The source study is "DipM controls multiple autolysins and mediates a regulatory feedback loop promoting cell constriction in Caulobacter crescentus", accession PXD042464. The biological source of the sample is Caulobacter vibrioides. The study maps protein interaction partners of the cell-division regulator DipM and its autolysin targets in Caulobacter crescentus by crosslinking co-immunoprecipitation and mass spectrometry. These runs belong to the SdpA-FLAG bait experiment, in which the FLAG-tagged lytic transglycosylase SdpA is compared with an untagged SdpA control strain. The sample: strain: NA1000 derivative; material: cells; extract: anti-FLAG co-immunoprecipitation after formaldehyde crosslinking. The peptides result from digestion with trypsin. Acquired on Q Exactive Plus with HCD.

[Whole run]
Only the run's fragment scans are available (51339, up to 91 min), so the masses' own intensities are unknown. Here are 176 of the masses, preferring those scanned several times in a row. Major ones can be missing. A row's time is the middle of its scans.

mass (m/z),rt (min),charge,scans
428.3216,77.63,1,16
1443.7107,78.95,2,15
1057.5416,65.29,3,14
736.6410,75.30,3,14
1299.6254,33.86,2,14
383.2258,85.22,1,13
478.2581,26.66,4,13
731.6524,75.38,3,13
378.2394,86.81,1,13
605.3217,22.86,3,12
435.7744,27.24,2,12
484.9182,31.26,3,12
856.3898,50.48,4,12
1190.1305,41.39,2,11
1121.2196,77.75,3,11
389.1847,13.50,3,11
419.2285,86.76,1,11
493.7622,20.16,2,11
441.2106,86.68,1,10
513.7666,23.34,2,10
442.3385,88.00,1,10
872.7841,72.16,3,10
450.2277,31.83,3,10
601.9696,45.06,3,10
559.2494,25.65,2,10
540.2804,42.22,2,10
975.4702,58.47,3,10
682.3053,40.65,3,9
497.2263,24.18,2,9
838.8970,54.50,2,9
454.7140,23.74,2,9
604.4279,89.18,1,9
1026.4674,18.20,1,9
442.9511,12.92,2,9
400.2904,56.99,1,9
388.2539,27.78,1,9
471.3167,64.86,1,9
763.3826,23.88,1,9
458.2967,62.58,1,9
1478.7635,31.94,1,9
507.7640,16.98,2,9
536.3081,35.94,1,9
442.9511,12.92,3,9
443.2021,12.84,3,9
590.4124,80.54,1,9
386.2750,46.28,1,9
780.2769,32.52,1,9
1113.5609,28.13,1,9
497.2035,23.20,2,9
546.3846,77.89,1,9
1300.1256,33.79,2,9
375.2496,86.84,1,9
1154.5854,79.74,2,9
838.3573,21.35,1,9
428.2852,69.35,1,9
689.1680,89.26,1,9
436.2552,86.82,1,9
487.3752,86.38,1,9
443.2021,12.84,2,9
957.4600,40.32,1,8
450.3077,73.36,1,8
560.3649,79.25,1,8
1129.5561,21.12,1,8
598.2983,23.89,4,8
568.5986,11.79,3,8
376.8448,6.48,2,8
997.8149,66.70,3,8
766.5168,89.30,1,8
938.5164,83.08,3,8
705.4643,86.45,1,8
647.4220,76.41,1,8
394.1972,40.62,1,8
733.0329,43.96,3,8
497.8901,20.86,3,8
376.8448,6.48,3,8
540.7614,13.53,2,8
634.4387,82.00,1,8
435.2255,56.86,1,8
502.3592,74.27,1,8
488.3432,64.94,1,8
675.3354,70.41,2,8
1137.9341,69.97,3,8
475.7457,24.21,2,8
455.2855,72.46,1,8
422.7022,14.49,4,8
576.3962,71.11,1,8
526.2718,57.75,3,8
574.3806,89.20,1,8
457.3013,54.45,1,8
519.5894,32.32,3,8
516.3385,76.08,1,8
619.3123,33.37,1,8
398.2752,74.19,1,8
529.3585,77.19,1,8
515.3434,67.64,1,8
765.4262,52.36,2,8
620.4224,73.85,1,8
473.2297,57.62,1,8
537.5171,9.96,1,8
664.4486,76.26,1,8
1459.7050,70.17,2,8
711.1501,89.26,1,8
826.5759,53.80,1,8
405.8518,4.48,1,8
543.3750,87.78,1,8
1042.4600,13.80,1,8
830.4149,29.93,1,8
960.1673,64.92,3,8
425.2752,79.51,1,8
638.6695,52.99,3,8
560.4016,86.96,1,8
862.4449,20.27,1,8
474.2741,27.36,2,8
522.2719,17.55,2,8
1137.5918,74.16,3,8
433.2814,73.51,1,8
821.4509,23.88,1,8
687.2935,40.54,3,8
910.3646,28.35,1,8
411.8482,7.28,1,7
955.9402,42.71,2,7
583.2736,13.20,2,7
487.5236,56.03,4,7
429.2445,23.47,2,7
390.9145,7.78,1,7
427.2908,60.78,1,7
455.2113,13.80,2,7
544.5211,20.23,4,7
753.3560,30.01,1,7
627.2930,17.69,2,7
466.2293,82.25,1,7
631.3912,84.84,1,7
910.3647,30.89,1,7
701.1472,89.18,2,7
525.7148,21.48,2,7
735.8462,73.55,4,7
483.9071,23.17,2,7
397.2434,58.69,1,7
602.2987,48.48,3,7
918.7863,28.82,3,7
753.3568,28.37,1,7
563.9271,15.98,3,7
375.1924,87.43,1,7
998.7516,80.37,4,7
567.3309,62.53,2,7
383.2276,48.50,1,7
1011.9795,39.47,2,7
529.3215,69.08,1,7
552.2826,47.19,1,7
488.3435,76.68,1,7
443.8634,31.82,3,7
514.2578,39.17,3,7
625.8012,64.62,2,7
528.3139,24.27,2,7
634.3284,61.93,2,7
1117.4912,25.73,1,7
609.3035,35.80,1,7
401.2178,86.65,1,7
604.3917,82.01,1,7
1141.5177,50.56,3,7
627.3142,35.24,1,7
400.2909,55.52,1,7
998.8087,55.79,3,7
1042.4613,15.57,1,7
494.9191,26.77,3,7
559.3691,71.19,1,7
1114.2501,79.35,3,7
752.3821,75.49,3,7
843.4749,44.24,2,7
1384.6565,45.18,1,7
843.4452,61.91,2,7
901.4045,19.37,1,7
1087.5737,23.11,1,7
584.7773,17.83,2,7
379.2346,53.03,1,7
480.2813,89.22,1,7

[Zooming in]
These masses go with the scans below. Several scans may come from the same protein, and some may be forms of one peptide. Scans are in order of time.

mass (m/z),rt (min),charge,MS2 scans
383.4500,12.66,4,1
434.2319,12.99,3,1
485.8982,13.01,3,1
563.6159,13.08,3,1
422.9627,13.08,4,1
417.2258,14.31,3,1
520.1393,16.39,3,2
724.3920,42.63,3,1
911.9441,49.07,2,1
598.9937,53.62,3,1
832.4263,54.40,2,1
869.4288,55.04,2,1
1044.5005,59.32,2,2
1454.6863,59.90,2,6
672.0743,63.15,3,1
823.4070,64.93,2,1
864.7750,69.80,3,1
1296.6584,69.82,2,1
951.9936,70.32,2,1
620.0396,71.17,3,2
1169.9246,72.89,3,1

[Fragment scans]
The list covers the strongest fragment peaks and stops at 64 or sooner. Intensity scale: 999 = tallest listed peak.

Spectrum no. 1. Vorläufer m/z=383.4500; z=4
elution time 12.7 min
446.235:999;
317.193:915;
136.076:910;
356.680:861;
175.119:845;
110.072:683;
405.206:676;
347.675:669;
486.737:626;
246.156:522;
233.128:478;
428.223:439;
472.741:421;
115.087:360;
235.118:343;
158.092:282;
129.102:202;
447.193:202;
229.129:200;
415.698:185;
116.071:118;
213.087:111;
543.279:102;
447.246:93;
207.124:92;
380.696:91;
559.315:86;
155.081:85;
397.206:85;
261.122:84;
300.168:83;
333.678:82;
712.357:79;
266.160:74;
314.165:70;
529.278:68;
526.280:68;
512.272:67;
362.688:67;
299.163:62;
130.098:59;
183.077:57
Assignment: HKPHPDPYLEAAR (high, 99%)
Annotation: 110.072 is Imm-H; 136.076 is Imm-Y; 158.092 is y1-NH3; 175.119 is y1; 207.124 is int. PH-CO; 213.087 is int. PD; 229.129 is y2-NH3; 233.128 is int. PY-CO; 235.118 is int. PH; 246.156 is y2; 261.122 is int. PY; 266.160 is b2; 299.163 is b5^2; 300.168 is y3-NH3; 317.193 is y3; 347.675 is b6-H2O^2; 356.680 is b6^2; 405.206 is b7^2; 428.223 is y4-H2O; 446.235 is y4; 486.737 is b8^2; 543.279 is b9^2; 559.315 is y5; 712.357 is b6

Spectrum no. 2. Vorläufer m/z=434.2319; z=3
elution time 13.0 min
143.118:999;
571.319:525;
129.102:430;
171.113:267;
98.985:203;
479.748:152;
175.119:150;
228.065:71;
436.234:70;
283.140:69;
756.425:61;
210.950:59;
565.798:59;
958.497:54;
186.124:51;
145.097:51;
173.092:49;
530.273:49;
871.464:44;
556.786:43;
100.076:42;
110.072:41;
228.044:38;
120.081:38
Assignment: GIATSN(+0.98)GKPAVER (high, 98%)
Annotation: 143.118 is a2; 145.097 is int. AT-CO; 171.113 is b2; 173.092 is int. AT; 175.119 is y1; 186.124 is int. GK; 436.234 is y8^2; 479.748 is y9^2; 530.273 is y10^2; 556.786 is y11-H2O^2; 565.798 is y11^2; 571.319 is y5; 756.425 is y7; 871.464 is y8; 958.497 is y9

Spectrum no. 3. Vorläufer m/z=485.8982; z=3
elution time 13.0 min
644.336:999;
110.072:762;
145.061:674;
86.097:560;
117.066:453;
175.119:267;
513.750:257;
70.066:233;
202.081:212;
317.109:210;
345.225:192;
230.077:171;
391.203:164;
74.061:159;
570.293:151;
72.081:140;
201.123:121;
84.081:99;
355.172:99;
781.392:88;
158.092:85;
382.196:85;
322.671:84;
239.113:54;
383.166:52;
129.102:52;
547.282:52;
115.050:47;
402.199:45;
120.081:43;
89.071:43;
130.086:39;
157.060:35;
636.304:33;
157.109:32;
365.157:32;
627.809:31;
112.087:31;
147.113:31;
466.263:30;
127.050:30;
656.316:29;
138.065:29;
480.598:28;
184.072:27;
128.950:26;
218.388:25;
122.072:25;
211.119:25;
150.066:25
Assignment: SGGDLGSTHPSDAVR (high, 99%)
Annotation: 70.066 is Imm-P; 72.081 is Imm-V; 74.061 is Imm-T; 86.097 is Imm-L/I; 110.072 is Imm-H; 112.087 is Imm-R-NH3; 115.050 is int. GG; 117.066 is a2; 127.050 is b2-H2O; 145.061 is b2; 157.109 is y1-H2O; 158.092 is y1-NH3; 175.119 is y1; 184.072 is b3-H2O; 202.081 is b3; 211.119 is int. TH-CO; 230.077 is int. GGD; 239.113 is int. TH; 317.109 is b4; 322.671 is y6^2; 345.225 is y3; 382.196 is y7-H2O^2; 383.166 is int. GSTH; 391.203 is y7^2; 513.750 is y10^2; 547.282 is y5; 570.293 is y11^2; 627.809 is y12^2; 644.336 is y6; 656.316 is y13^2; 781.392 is y7

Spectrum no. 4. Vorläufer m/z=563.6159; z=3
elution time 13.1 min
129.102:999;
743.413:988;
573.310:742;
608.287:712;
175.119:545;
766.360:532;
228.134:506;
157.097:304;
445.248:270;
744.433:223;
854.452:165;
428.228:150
Assignment: KHYSGNMQGLQQAAR (fairly high, 90%)
Annotation: 175.119 is y1; 428.228 is y4-NH3; 445.248 is y4; 573.310 is y5; 743.413 is y7; 854.452 is y8-NH3

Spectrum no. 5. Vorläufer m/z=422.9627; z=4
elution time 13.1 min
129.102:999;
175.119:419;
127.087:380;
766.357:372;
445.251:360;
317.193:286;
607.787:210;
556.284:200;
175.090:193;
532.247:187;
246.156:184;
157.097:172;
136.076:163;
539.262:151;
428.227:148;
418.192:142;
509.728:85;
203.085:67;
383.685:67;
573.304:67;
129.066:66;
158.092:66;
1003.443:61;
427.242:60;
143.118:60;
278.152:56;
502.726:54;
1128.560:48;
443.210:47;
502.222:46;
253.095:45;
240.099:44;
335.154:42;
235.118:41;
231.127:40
The same neutral mass as scan 4, in a different charge state and at about the same time. Shared peaks include scan 4's y1, y4 and y5.
Assignment: KHYSGNMQGLQQAAR (fairly high, 90%)
Annotation: 136.076 is Imm-Y; 158.092 is y1-NH3; 175.119 is y1; 246.156 is y2; 317.193 is y3; 335.154 is b9^3; 427.242 is y4-H2O; 428.227 is y4-NH3; 445.251 is y4; 502.222 is b9^2; 502.726 is b9^2 M+1; 556.284 is y5-NH3; 573.304 is y5; 1003.443 is b9

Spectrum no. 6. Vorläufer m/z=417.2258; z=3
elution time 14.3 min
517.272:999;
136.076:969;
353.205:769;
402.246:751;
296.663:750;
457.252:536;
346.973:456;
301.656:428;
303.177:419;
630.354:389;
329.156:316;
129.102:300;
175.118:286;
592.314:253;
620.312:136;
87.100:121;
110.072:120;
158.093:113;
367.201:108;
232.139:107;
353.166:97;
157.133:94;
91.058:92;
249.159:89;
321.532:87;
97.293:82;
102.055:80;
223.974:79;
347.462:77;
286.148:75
Assignment: RGDKYIDVAGR (high, 99%)
Annotation: 136.076 is Imm-Y; 158.093 is y1-NH3; 175.118 is y1; 232.139 is y2; 286.148 is y3-NH3; 301.656 is b5-H2O^2; 303.177 is y3; 329.156 is b3; 367.201 is b6^2; 402.246 is y4; 457.252 is b4; 517.272 is y5; 592.314 is a5; 620.312 is b5; 630.354 is y6

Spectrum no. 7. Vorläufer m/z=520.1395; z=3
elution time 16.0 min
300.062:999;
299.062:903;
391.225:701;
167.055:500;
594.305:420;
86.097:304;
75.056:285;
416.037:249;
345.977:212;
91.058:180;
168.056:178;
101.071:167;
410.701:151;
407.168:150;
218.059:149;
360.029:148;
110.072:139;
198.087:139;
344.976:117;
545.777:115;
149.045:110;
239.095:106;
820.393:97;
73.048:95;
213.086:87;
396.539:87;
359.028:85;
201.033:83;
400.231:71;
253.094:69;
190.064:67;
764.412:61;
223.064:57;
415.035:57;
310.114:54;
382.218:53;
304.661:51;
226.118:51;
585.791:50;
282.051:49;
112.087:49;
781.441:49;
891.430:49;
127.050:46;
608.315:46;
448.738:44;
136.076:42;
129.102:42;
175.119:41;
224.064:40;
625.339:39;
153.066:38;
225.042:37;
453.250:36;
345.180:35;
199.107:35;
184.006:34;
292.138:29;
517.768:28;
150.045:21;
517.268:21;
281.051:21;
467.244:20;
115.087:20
Assignment: no reliable match

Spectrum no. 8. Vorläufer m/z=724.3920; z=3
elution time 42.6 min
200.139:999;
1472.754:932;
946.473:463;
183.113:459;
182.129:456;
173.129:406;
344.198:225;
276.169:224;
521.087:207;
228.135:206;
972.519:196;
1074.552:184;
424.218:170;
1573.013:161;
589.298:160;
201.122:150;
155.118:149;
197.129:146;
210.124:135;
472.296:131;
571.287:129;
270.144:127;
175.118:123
Assignment: QVPVFKPTTVQGGEGVQMLR (fairly high, 90%)
Annotation: 173.129 is int. TV-CO; 175.118 is y1; 183.113 is int. TV-H2O; 197.129 is int. VP; 200.139 is a2; 201.122 is int. TV; 210.124 is y3^2; 228.135 is b2; 276.169 is int. FK; 344.198 is int. PVF; 946.473 is y9; 972.519 is y18^2; 1074.552 is y10; 1472.754 is y14

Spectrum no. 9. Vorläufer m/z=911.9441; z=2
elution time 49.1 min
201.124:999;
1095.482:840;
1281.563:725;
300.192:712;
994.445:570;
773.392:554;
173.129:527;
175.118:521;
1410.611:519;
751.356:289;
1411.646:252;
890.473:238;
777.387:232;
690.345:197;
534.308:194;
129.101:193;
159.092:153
Assignment: TVVLEWTNEGC(+57.02)PYVR (high, 99%)
Annotation: 159.092 is Imm-W; 173.129 is a2; 175.118 is y1; 201.124 is b2; 300.192 is b3; 534.308 is y4; 751.356 is y6; 994.445 is y8; 1095.482 is y9; 1281.563 is y10; 1410.611 is y11

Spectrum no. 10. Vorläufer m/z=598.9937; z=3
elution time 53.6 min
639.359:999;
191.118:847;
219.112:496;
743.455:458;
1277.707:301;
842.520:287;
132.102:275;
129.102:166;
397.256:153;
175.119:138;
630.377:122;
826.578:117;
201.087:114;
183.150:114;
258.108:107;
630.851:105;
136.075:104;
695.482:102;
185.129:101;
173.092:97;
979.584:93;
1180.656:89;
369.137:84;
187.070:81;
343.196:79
Assignment: FAEGLPSNHVLLWGVR (high, 99%)
Annotation: 173.092 is int. AE-CO; 175.119 is y1; 187.070 is int. EG; 191.118 is a2; 201.087 is int. AE; 219.112 is b2; 258.108 is int. AEG; 630.377 is y5; 639.359 is y11^2; 743.455 is y6; 842.520 is y7; 979.584 is y8; 1180.656 is y10; 1277.707 is y11

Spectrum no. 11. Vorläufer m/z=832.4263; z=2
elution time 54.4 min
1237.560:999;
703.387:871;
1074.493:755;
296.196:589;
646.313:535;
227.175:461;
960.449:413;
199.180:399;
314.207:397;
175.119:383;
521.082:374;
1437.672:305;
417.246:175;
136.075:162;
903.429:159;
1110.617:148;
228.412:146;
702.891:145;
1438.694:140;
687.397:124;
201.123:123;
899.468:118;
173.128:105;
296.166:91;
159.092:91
Assignment: LLSLYNGAWGGDIER (high, 99%)
Annotation: 136.075 is Imm-Y; 159.092 is Imm-W; 173.128 is int. LS-CO; 175.119 is y1; 199.180 is a2; 201.123 is int. LS; 227.175 is b2; 296.196 is b3-H2O; 314.207 is b3; 417.246 is y3; 646.313 is y6; 903.429 is y8; 960.449 is y9; 1074.493 is y10; 1237.560 is y11; 1437.672 is y13

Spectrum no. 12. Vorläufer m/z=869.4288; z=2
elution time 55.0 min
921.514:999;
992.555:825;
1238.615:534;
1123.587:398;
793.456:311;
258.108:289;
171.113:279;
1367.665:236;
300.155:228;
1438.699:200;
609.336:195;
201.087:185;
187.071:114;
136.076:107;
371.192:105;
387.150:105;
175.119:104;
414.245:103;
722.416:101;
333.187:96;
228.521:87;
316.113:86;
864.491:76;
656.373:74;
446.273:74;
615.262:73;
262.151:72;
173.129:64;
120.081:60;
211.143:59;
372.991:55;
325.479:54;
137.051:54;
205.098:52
Assignment: IGEAEDMAGAAIYLASR (high, 99%)
Annotation: 136.076 is Imm-Y; 171.113 is b2; 175.119 is y1; 187.071 is int. GE; 201.087 is int. EA; 258.108 is int. GEA; 262.151 is y2; 300.155 is b3; 316.113 is int. AED; 333.187 is y3; 371.192 is b4; 387.150 is int. GEAE; 446.273 is y4; 609.336 is y5; 615.262 is b6; 722.416 is y6; 793.456 is y7; 864.491 is y8; 921.514 is y9; 992.555 is y10; 1123.587 is y11; 1238.615 is y12; 1367.665 is y13; 1438.699 is y14

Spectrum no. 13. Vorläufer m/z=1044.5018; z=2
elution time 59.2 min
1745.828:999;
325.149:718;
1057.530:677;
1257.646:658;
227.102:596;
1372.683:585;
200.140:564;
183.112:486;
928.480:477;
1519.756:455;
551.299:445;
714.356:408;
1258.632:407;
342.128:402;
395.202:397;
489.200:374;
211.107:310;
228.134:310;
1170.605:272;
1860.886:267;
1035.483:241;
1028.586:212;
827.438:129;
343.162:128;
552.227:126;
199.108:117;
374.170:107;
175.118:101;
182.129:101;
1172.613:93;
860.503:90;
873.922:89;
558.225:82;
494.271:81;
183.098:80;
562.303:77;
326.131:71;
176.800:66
Assignment: QVDPEFDSIETLYGVGYR (high, 99%)
Annotation: 175.118 is y1; 199.108 is int. PE-CO; 200.140 is a2; 211.107 is b2-NH3; 227.102 is int. PE; 228.134 is b2; 325.149 is b3-H2O; 326.131 is b3-NH3; 342.128 is int. DPE; 343.162 is b3; 374.170 is int. PEF; 395.202 is y3; 489.200 is int. DPEF; 494.271 is y4; 551.299 is y5; 552.227 is b5-NH3; 714.356 is y6; 827.438 is y7; 928.480 is y8; 1035.483 is precursor-H2O^2; 1057.530 is y9; 1170.605 is y10; 1257.646 is y11; 1372.683 is y12; 1519.756 is y13; 1745.828 is y15; 1860.886 is y16

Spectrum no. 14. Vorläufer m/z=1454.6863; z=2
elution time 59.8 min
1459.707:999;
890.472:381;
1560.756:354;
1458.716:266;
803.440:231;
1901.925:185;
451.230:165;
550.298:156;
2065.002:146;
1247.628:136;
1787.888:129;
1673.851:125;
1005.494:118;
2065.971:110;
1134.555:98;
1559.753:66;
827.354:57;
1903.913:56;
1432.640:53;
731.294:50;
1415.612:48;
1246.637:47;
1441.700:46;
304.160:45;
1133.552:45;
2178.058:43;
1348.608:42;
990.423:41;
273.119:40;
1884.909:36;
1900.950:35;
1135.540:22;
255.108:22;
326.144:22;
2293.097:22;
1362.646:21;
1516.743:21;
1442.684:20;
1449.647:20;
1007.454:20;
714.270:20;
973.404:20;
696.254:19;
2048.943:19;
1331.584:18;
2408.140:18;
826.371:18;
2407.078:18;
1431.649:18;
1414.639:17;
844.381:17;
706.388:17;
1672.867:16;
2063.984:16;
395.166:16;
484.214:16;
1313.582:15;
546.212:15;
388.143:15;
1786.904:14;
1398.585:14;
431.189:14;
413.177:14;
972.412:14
Assignment: unknown
Part of the spectrum fits: ANSASANDLYNNLTPDLQDSPGVVFER/2 at m/z 1454.19, with 273.119 is b3; 304.160 is y2; 431.189 is b5; 451.230 is y3; 550.298 is y4; 706.388 is y6; 731.294 is b8; 803.440 is y7; 844.381 is b9; 890.472 is y8; 1005.494 is y9; 1133.552 is y10; 1246.637 is y11; 1348.608 is b13; 1458.716 is y13; 1786.904 is y16; 1900.950 is y17

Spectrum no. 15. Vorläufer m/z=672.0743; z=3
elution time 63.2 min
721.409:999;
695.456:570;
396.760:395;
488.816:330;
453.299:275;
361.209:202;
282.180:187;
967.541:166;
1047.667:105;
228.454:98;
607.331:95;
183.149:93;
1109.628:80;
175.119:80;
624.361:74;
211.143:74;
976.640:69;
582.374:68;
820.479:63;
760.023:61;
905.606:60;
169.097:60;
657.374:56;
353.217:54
Assignment: RLVAAALPLAAFVPAVAHAR (high, 99%)
Annotation: 169.097 is int. PA; 175.119 is y1; 183.149 is int. LP-CO; 211.143 is int. LP; 282.180 is int. ALP; 353.217 is int. AALP; 361.209 is y7^2; 396.760 is b8^2; 453.299 is b9^2; 488.816 is b10^2; 582.374 is b6; 607.331 is y6-NH3; 624.361 is y6; 695.456 is b7; 721.409 is y7; 820.479 is y8; 905.606 is b9; 967.541 is y9; 976.640 is b10; 1047.667 is b11; 1109.628 is y11

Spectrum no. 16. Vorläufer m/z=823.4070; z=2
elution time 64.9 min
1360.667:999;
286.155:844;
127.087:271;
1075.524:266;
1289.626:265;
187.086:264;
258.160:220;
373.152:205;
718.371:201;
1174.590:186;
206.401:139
Assignment: VWADVEDLLEAETR (fairly high, 90%)
Annotation: 258.160 is a2; 286.155 is b2; 373.152 is int. WAD; 718.371 is y6; 1075.524 is y9; 1174.590 is y10; 1289.626 is y11; 1360.667 is y12

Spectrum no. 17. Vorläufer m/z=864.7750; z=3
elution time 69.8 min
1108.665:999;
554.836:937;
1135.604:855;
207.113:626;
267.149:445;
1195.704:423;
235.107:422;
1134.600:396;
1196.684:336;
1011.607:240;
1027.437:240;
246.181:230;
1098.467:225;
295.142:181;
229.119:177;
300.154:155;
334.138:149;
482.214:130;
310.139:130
Assignment: AYYDGASGLEAVEASPPDLVILDVK (fairly high, 90%)
Annotation: 207.113 is a2; 229.119 is int. VE; 235.107 is b2; 246.181 is y2; 300.154 is int. GLE; 310.139 is int. PPD; 554.836 is y10^2; 1011.607 is y9; 1027.437 is b10; 1098.467 is b11; 1108.665 is y10; 1195.704 is y11

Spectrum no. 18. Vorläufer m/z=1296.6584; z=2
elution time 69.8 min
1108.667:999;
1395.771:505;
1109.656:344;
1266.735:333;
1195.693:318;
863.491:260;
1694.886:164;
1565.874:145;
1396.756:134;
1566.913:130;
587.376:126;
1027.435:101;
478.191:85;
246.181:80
The same neutral mass as scan 17, in a different charge state and at about the same time. The peaks in common include that scan's b10, y2, y10 and y11.
Assignment: AYYDGASGLEAVEASPPDLVILDVK (fairly high, 90%)
Annotation: 246.181 is y2; 587.376 is y5; 1027.435 is b10; 1108.667 is y10; 1195.693 is y11; 1266.735 is y12; 1395.771 is y13; 1565.874 is y15

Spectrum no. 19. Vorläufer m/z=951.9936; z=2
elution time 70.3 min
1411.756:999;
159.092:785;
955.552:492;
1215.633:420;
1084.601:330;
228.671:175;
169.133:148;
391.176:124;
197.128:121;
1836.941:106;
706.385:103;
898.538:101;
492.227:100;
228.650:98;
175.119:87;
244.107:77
Assignment: FGWTPVMEGPTIIGLER (fairly high, 90%)
Annotation: 159.092 is Imm-W; 169.133 is int. PV-CO; 175.119 is y1; 197.128 is int. PV; 244.107 is int. GW; 391.176 is b3; 492.227 is b4; 706.385 is y13^2; 898.538 is y8; 955.552 is y9; 1084.601 is y10; 1215.633 is y11; 1411.756 is y13

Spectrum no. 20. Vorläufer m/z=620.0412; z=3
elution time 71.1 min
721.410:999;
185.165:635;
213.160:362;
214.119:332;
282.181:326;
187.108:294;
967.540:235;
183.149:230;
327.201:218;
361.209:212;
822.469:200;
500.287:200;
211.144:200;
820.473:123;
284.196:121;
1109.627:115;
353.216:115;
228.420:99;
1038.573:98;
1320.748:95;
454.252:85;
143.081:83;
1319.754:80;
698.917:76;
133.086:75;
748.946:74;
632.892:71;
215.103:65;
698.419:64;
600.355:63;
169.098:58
Against scan 15, the neutral mass is about 156.10 Da lighter. The peaks in common include that scan's y7, y7^2, y8, y9 and y11.
Assignment: LVAAALPLAAFVPAVAHAR (high, 99%)
Annotation: 143.081 is int. AA; 169.098 is int. PA; 183.149 is int. LP-CO; 185.165 is a2; 211.144 is int. LP; 213.160 is b2; 214.119 is int. AAA; 282.181 is int. ALP; 284.196 is b3; 327.201 is int. AAAL; 353.216 is int. AALP; 361.209 is y7^2; 454.252 is y4; 500.287 is int. PLAAF; 721.410 is y7; 820.473 is y8; 967.540 is y9; 1038.573 is y10; 1109.627 is y11; 1319.754 is y13; 1320.748 is y13 M+1

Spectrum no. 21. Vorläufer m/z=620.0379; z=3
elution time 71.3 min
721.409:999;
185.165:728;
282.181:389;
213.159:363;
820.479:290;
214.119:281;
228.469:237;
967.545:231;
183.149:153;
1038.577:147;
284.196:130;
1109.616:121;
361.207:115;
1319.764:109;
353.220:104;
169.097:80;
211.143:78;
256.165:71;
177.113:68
The same precursor as scan 20 and at about the same time. Recurring here: scan 20's b3, y7, y7^2, y8, y9, y10, y11 and y13.
Assignment: LVAAALPLAAFVPAVAHAR (fairly high, 90%)
Annotation: 169.097 is int. PA; 183.149 is int. LP-CO; 185.165 is a2; 211.143 is int. LP; 213.159 is b2; 214.119 is int. AAA; 256.165 is int. AAL; 282.181 is int. ALP; 284.196 is b3; 353.220 is int. AALP; 361.207 is y7^2; 721.409 is y7; 820.479 is y8; 967.545 is y9; 1038.577 is y10; 1109.616 is y11; 1319.764 is y13

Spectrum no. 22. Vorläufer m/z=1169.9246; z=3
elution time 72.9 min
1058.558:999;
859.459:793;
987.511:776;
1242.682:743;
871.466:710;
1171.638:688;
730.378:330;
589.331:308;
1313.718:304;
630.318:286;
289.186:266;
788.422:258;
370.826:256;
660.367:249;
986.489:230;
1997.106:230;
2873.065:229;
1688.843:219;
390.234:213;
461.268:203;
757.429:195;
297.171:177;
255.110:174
Assignment: AGQPLYQIDPATYQAAYNSAAAALAQAQAQATAAK (fairly high, 90%)
Annotation: 289.186 is y3; 390.234 is y4; 461.268 is y5; 589.331 is y6; 630.318 is b6; 660.367 is y7; 730.378 is int. PLYQID; 788.422 is y8; 859.459 is y9; 871.466 is b8; 986.489 is b9; 987.511 is y10; 1058.558 is y11; 1171.638 is y12; 1242.682 is y13; 1313.718 is y14; 1688.843 is b16

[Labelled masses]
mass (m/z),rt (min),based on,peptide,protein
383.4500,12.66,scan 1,HKPHPDPYLEAAR,Phosphatase/phosphohexomutase family protein (A0A0H3C8E9)
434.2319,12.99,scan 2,GIATSN(+0.98)GKPAVER,Phosphatase/phosphohexomutase family protein (A0A0H3C8E9)
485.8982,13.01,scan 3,SGGDLGSTHPSDAVR,Zinc metalloprotease (A0A0H3C6T5)
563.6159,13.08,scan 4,KHYSGNMQGLQQAAR,Thiol-disulfide isomerase and thioredoxin (A0A0H3C425)
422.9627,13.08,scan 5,KHYSGNMQGLQQAAR,Thiol-disulfide isomerase and thioredoxin (A0A0H3C425)
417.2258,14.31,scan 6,RGDKYIDVAGR,Glutamate--cysteine ligase (A0A0H3CDJ0)
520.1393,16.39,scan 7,no label,-
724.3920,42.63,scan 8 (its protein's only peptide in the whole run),QVPVFKPTTVQGGEGVQMLR,flgC (rests on one peptide)
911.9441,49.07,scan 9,TVVLEWTNEGC(+57.02)PYVR,Thiol-disulfide isomerase and thioredoxin (A0A0H3C425)
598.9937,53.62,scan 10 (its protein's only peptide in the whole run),FAEGLPSNHVLLWGVR,ATP-dependent protease subunit (A0A0H3C846) (rests on one peptide)
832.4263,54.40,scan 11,LLSLYNGAWGGDIER,Glutamate--cysteine ligase (A0A0H3CDJ0)
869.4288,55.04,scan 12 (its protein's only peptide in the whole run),IGEAEDMAGAAIYLASR,D-xylose 1-dehydrogenase (A0A0H3C8G0) (rests on one peptide)
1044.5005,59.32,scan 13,QVDPEFDSIETLYGVGYR,chvI
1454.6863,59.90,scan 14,no label,-
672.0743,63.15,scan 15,RLVAAALPLAAFVPAVAHAR,Thiol-disulfide isomerase and thioredoxin (A0A0H3C425)
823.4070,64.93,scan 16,VWADVEDLLEAETR,Phosphatase/phosphohexomutase family protein (A0A0H3C8E9)
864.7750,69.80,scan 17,AYYDGASGLEAVEASPPDLVILDVK,chvI
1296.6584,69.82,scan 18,AYYDGASGLEAVEASPPDLVILDVK,chvI
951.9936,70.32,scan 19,FGWTPVMEGPTIIGLER,Glutamate--cysteine ligase (A0A0H3CDJ0)
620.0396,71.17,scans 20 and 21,LVAAALPLAAFVPAVAHAR,Thiol-disulfide isomerase and thioredoxin (A0A0H3C425)
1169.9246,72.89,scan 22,AGQPLYQIDPATYQAAYNSAAAALAQAQAQATAAK,Periplasmic multidrug efflux lipoprotein (A0A0H3C5Q7)

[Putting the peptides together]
- Scans 1, 2 and 16: 3 peptides of Phosphatase/phosphohexomutase family protein (CCNA_02181, A0A0H3C8E9). These scans cover residues 77-90, 110-122 and 145-157 of its 221 residues.
- Scans 4, 5, 9, 15, 20 and 21: 4 peptides of Thiol-disulfide isomerase and thioredoxin (CCNA_00220, A0A0H3C425). These scans cover residues 6-25 and 49-78 of its 201 residues.
- Scans 6, 11 and 19: 3 peptides of Glutamate--cysteine ligase (CCNA_03527, A0A0H3CDJ0). These scans cover residues 68-84, 267-277 and 432-446 of its 453 residues.
- Scans 13, 17 and 18: 2 peptides of Two-component response regulator chvI (chvI, A0A0H3C437). These scans cover residues 30-54 and 214-231 of its 235 residues.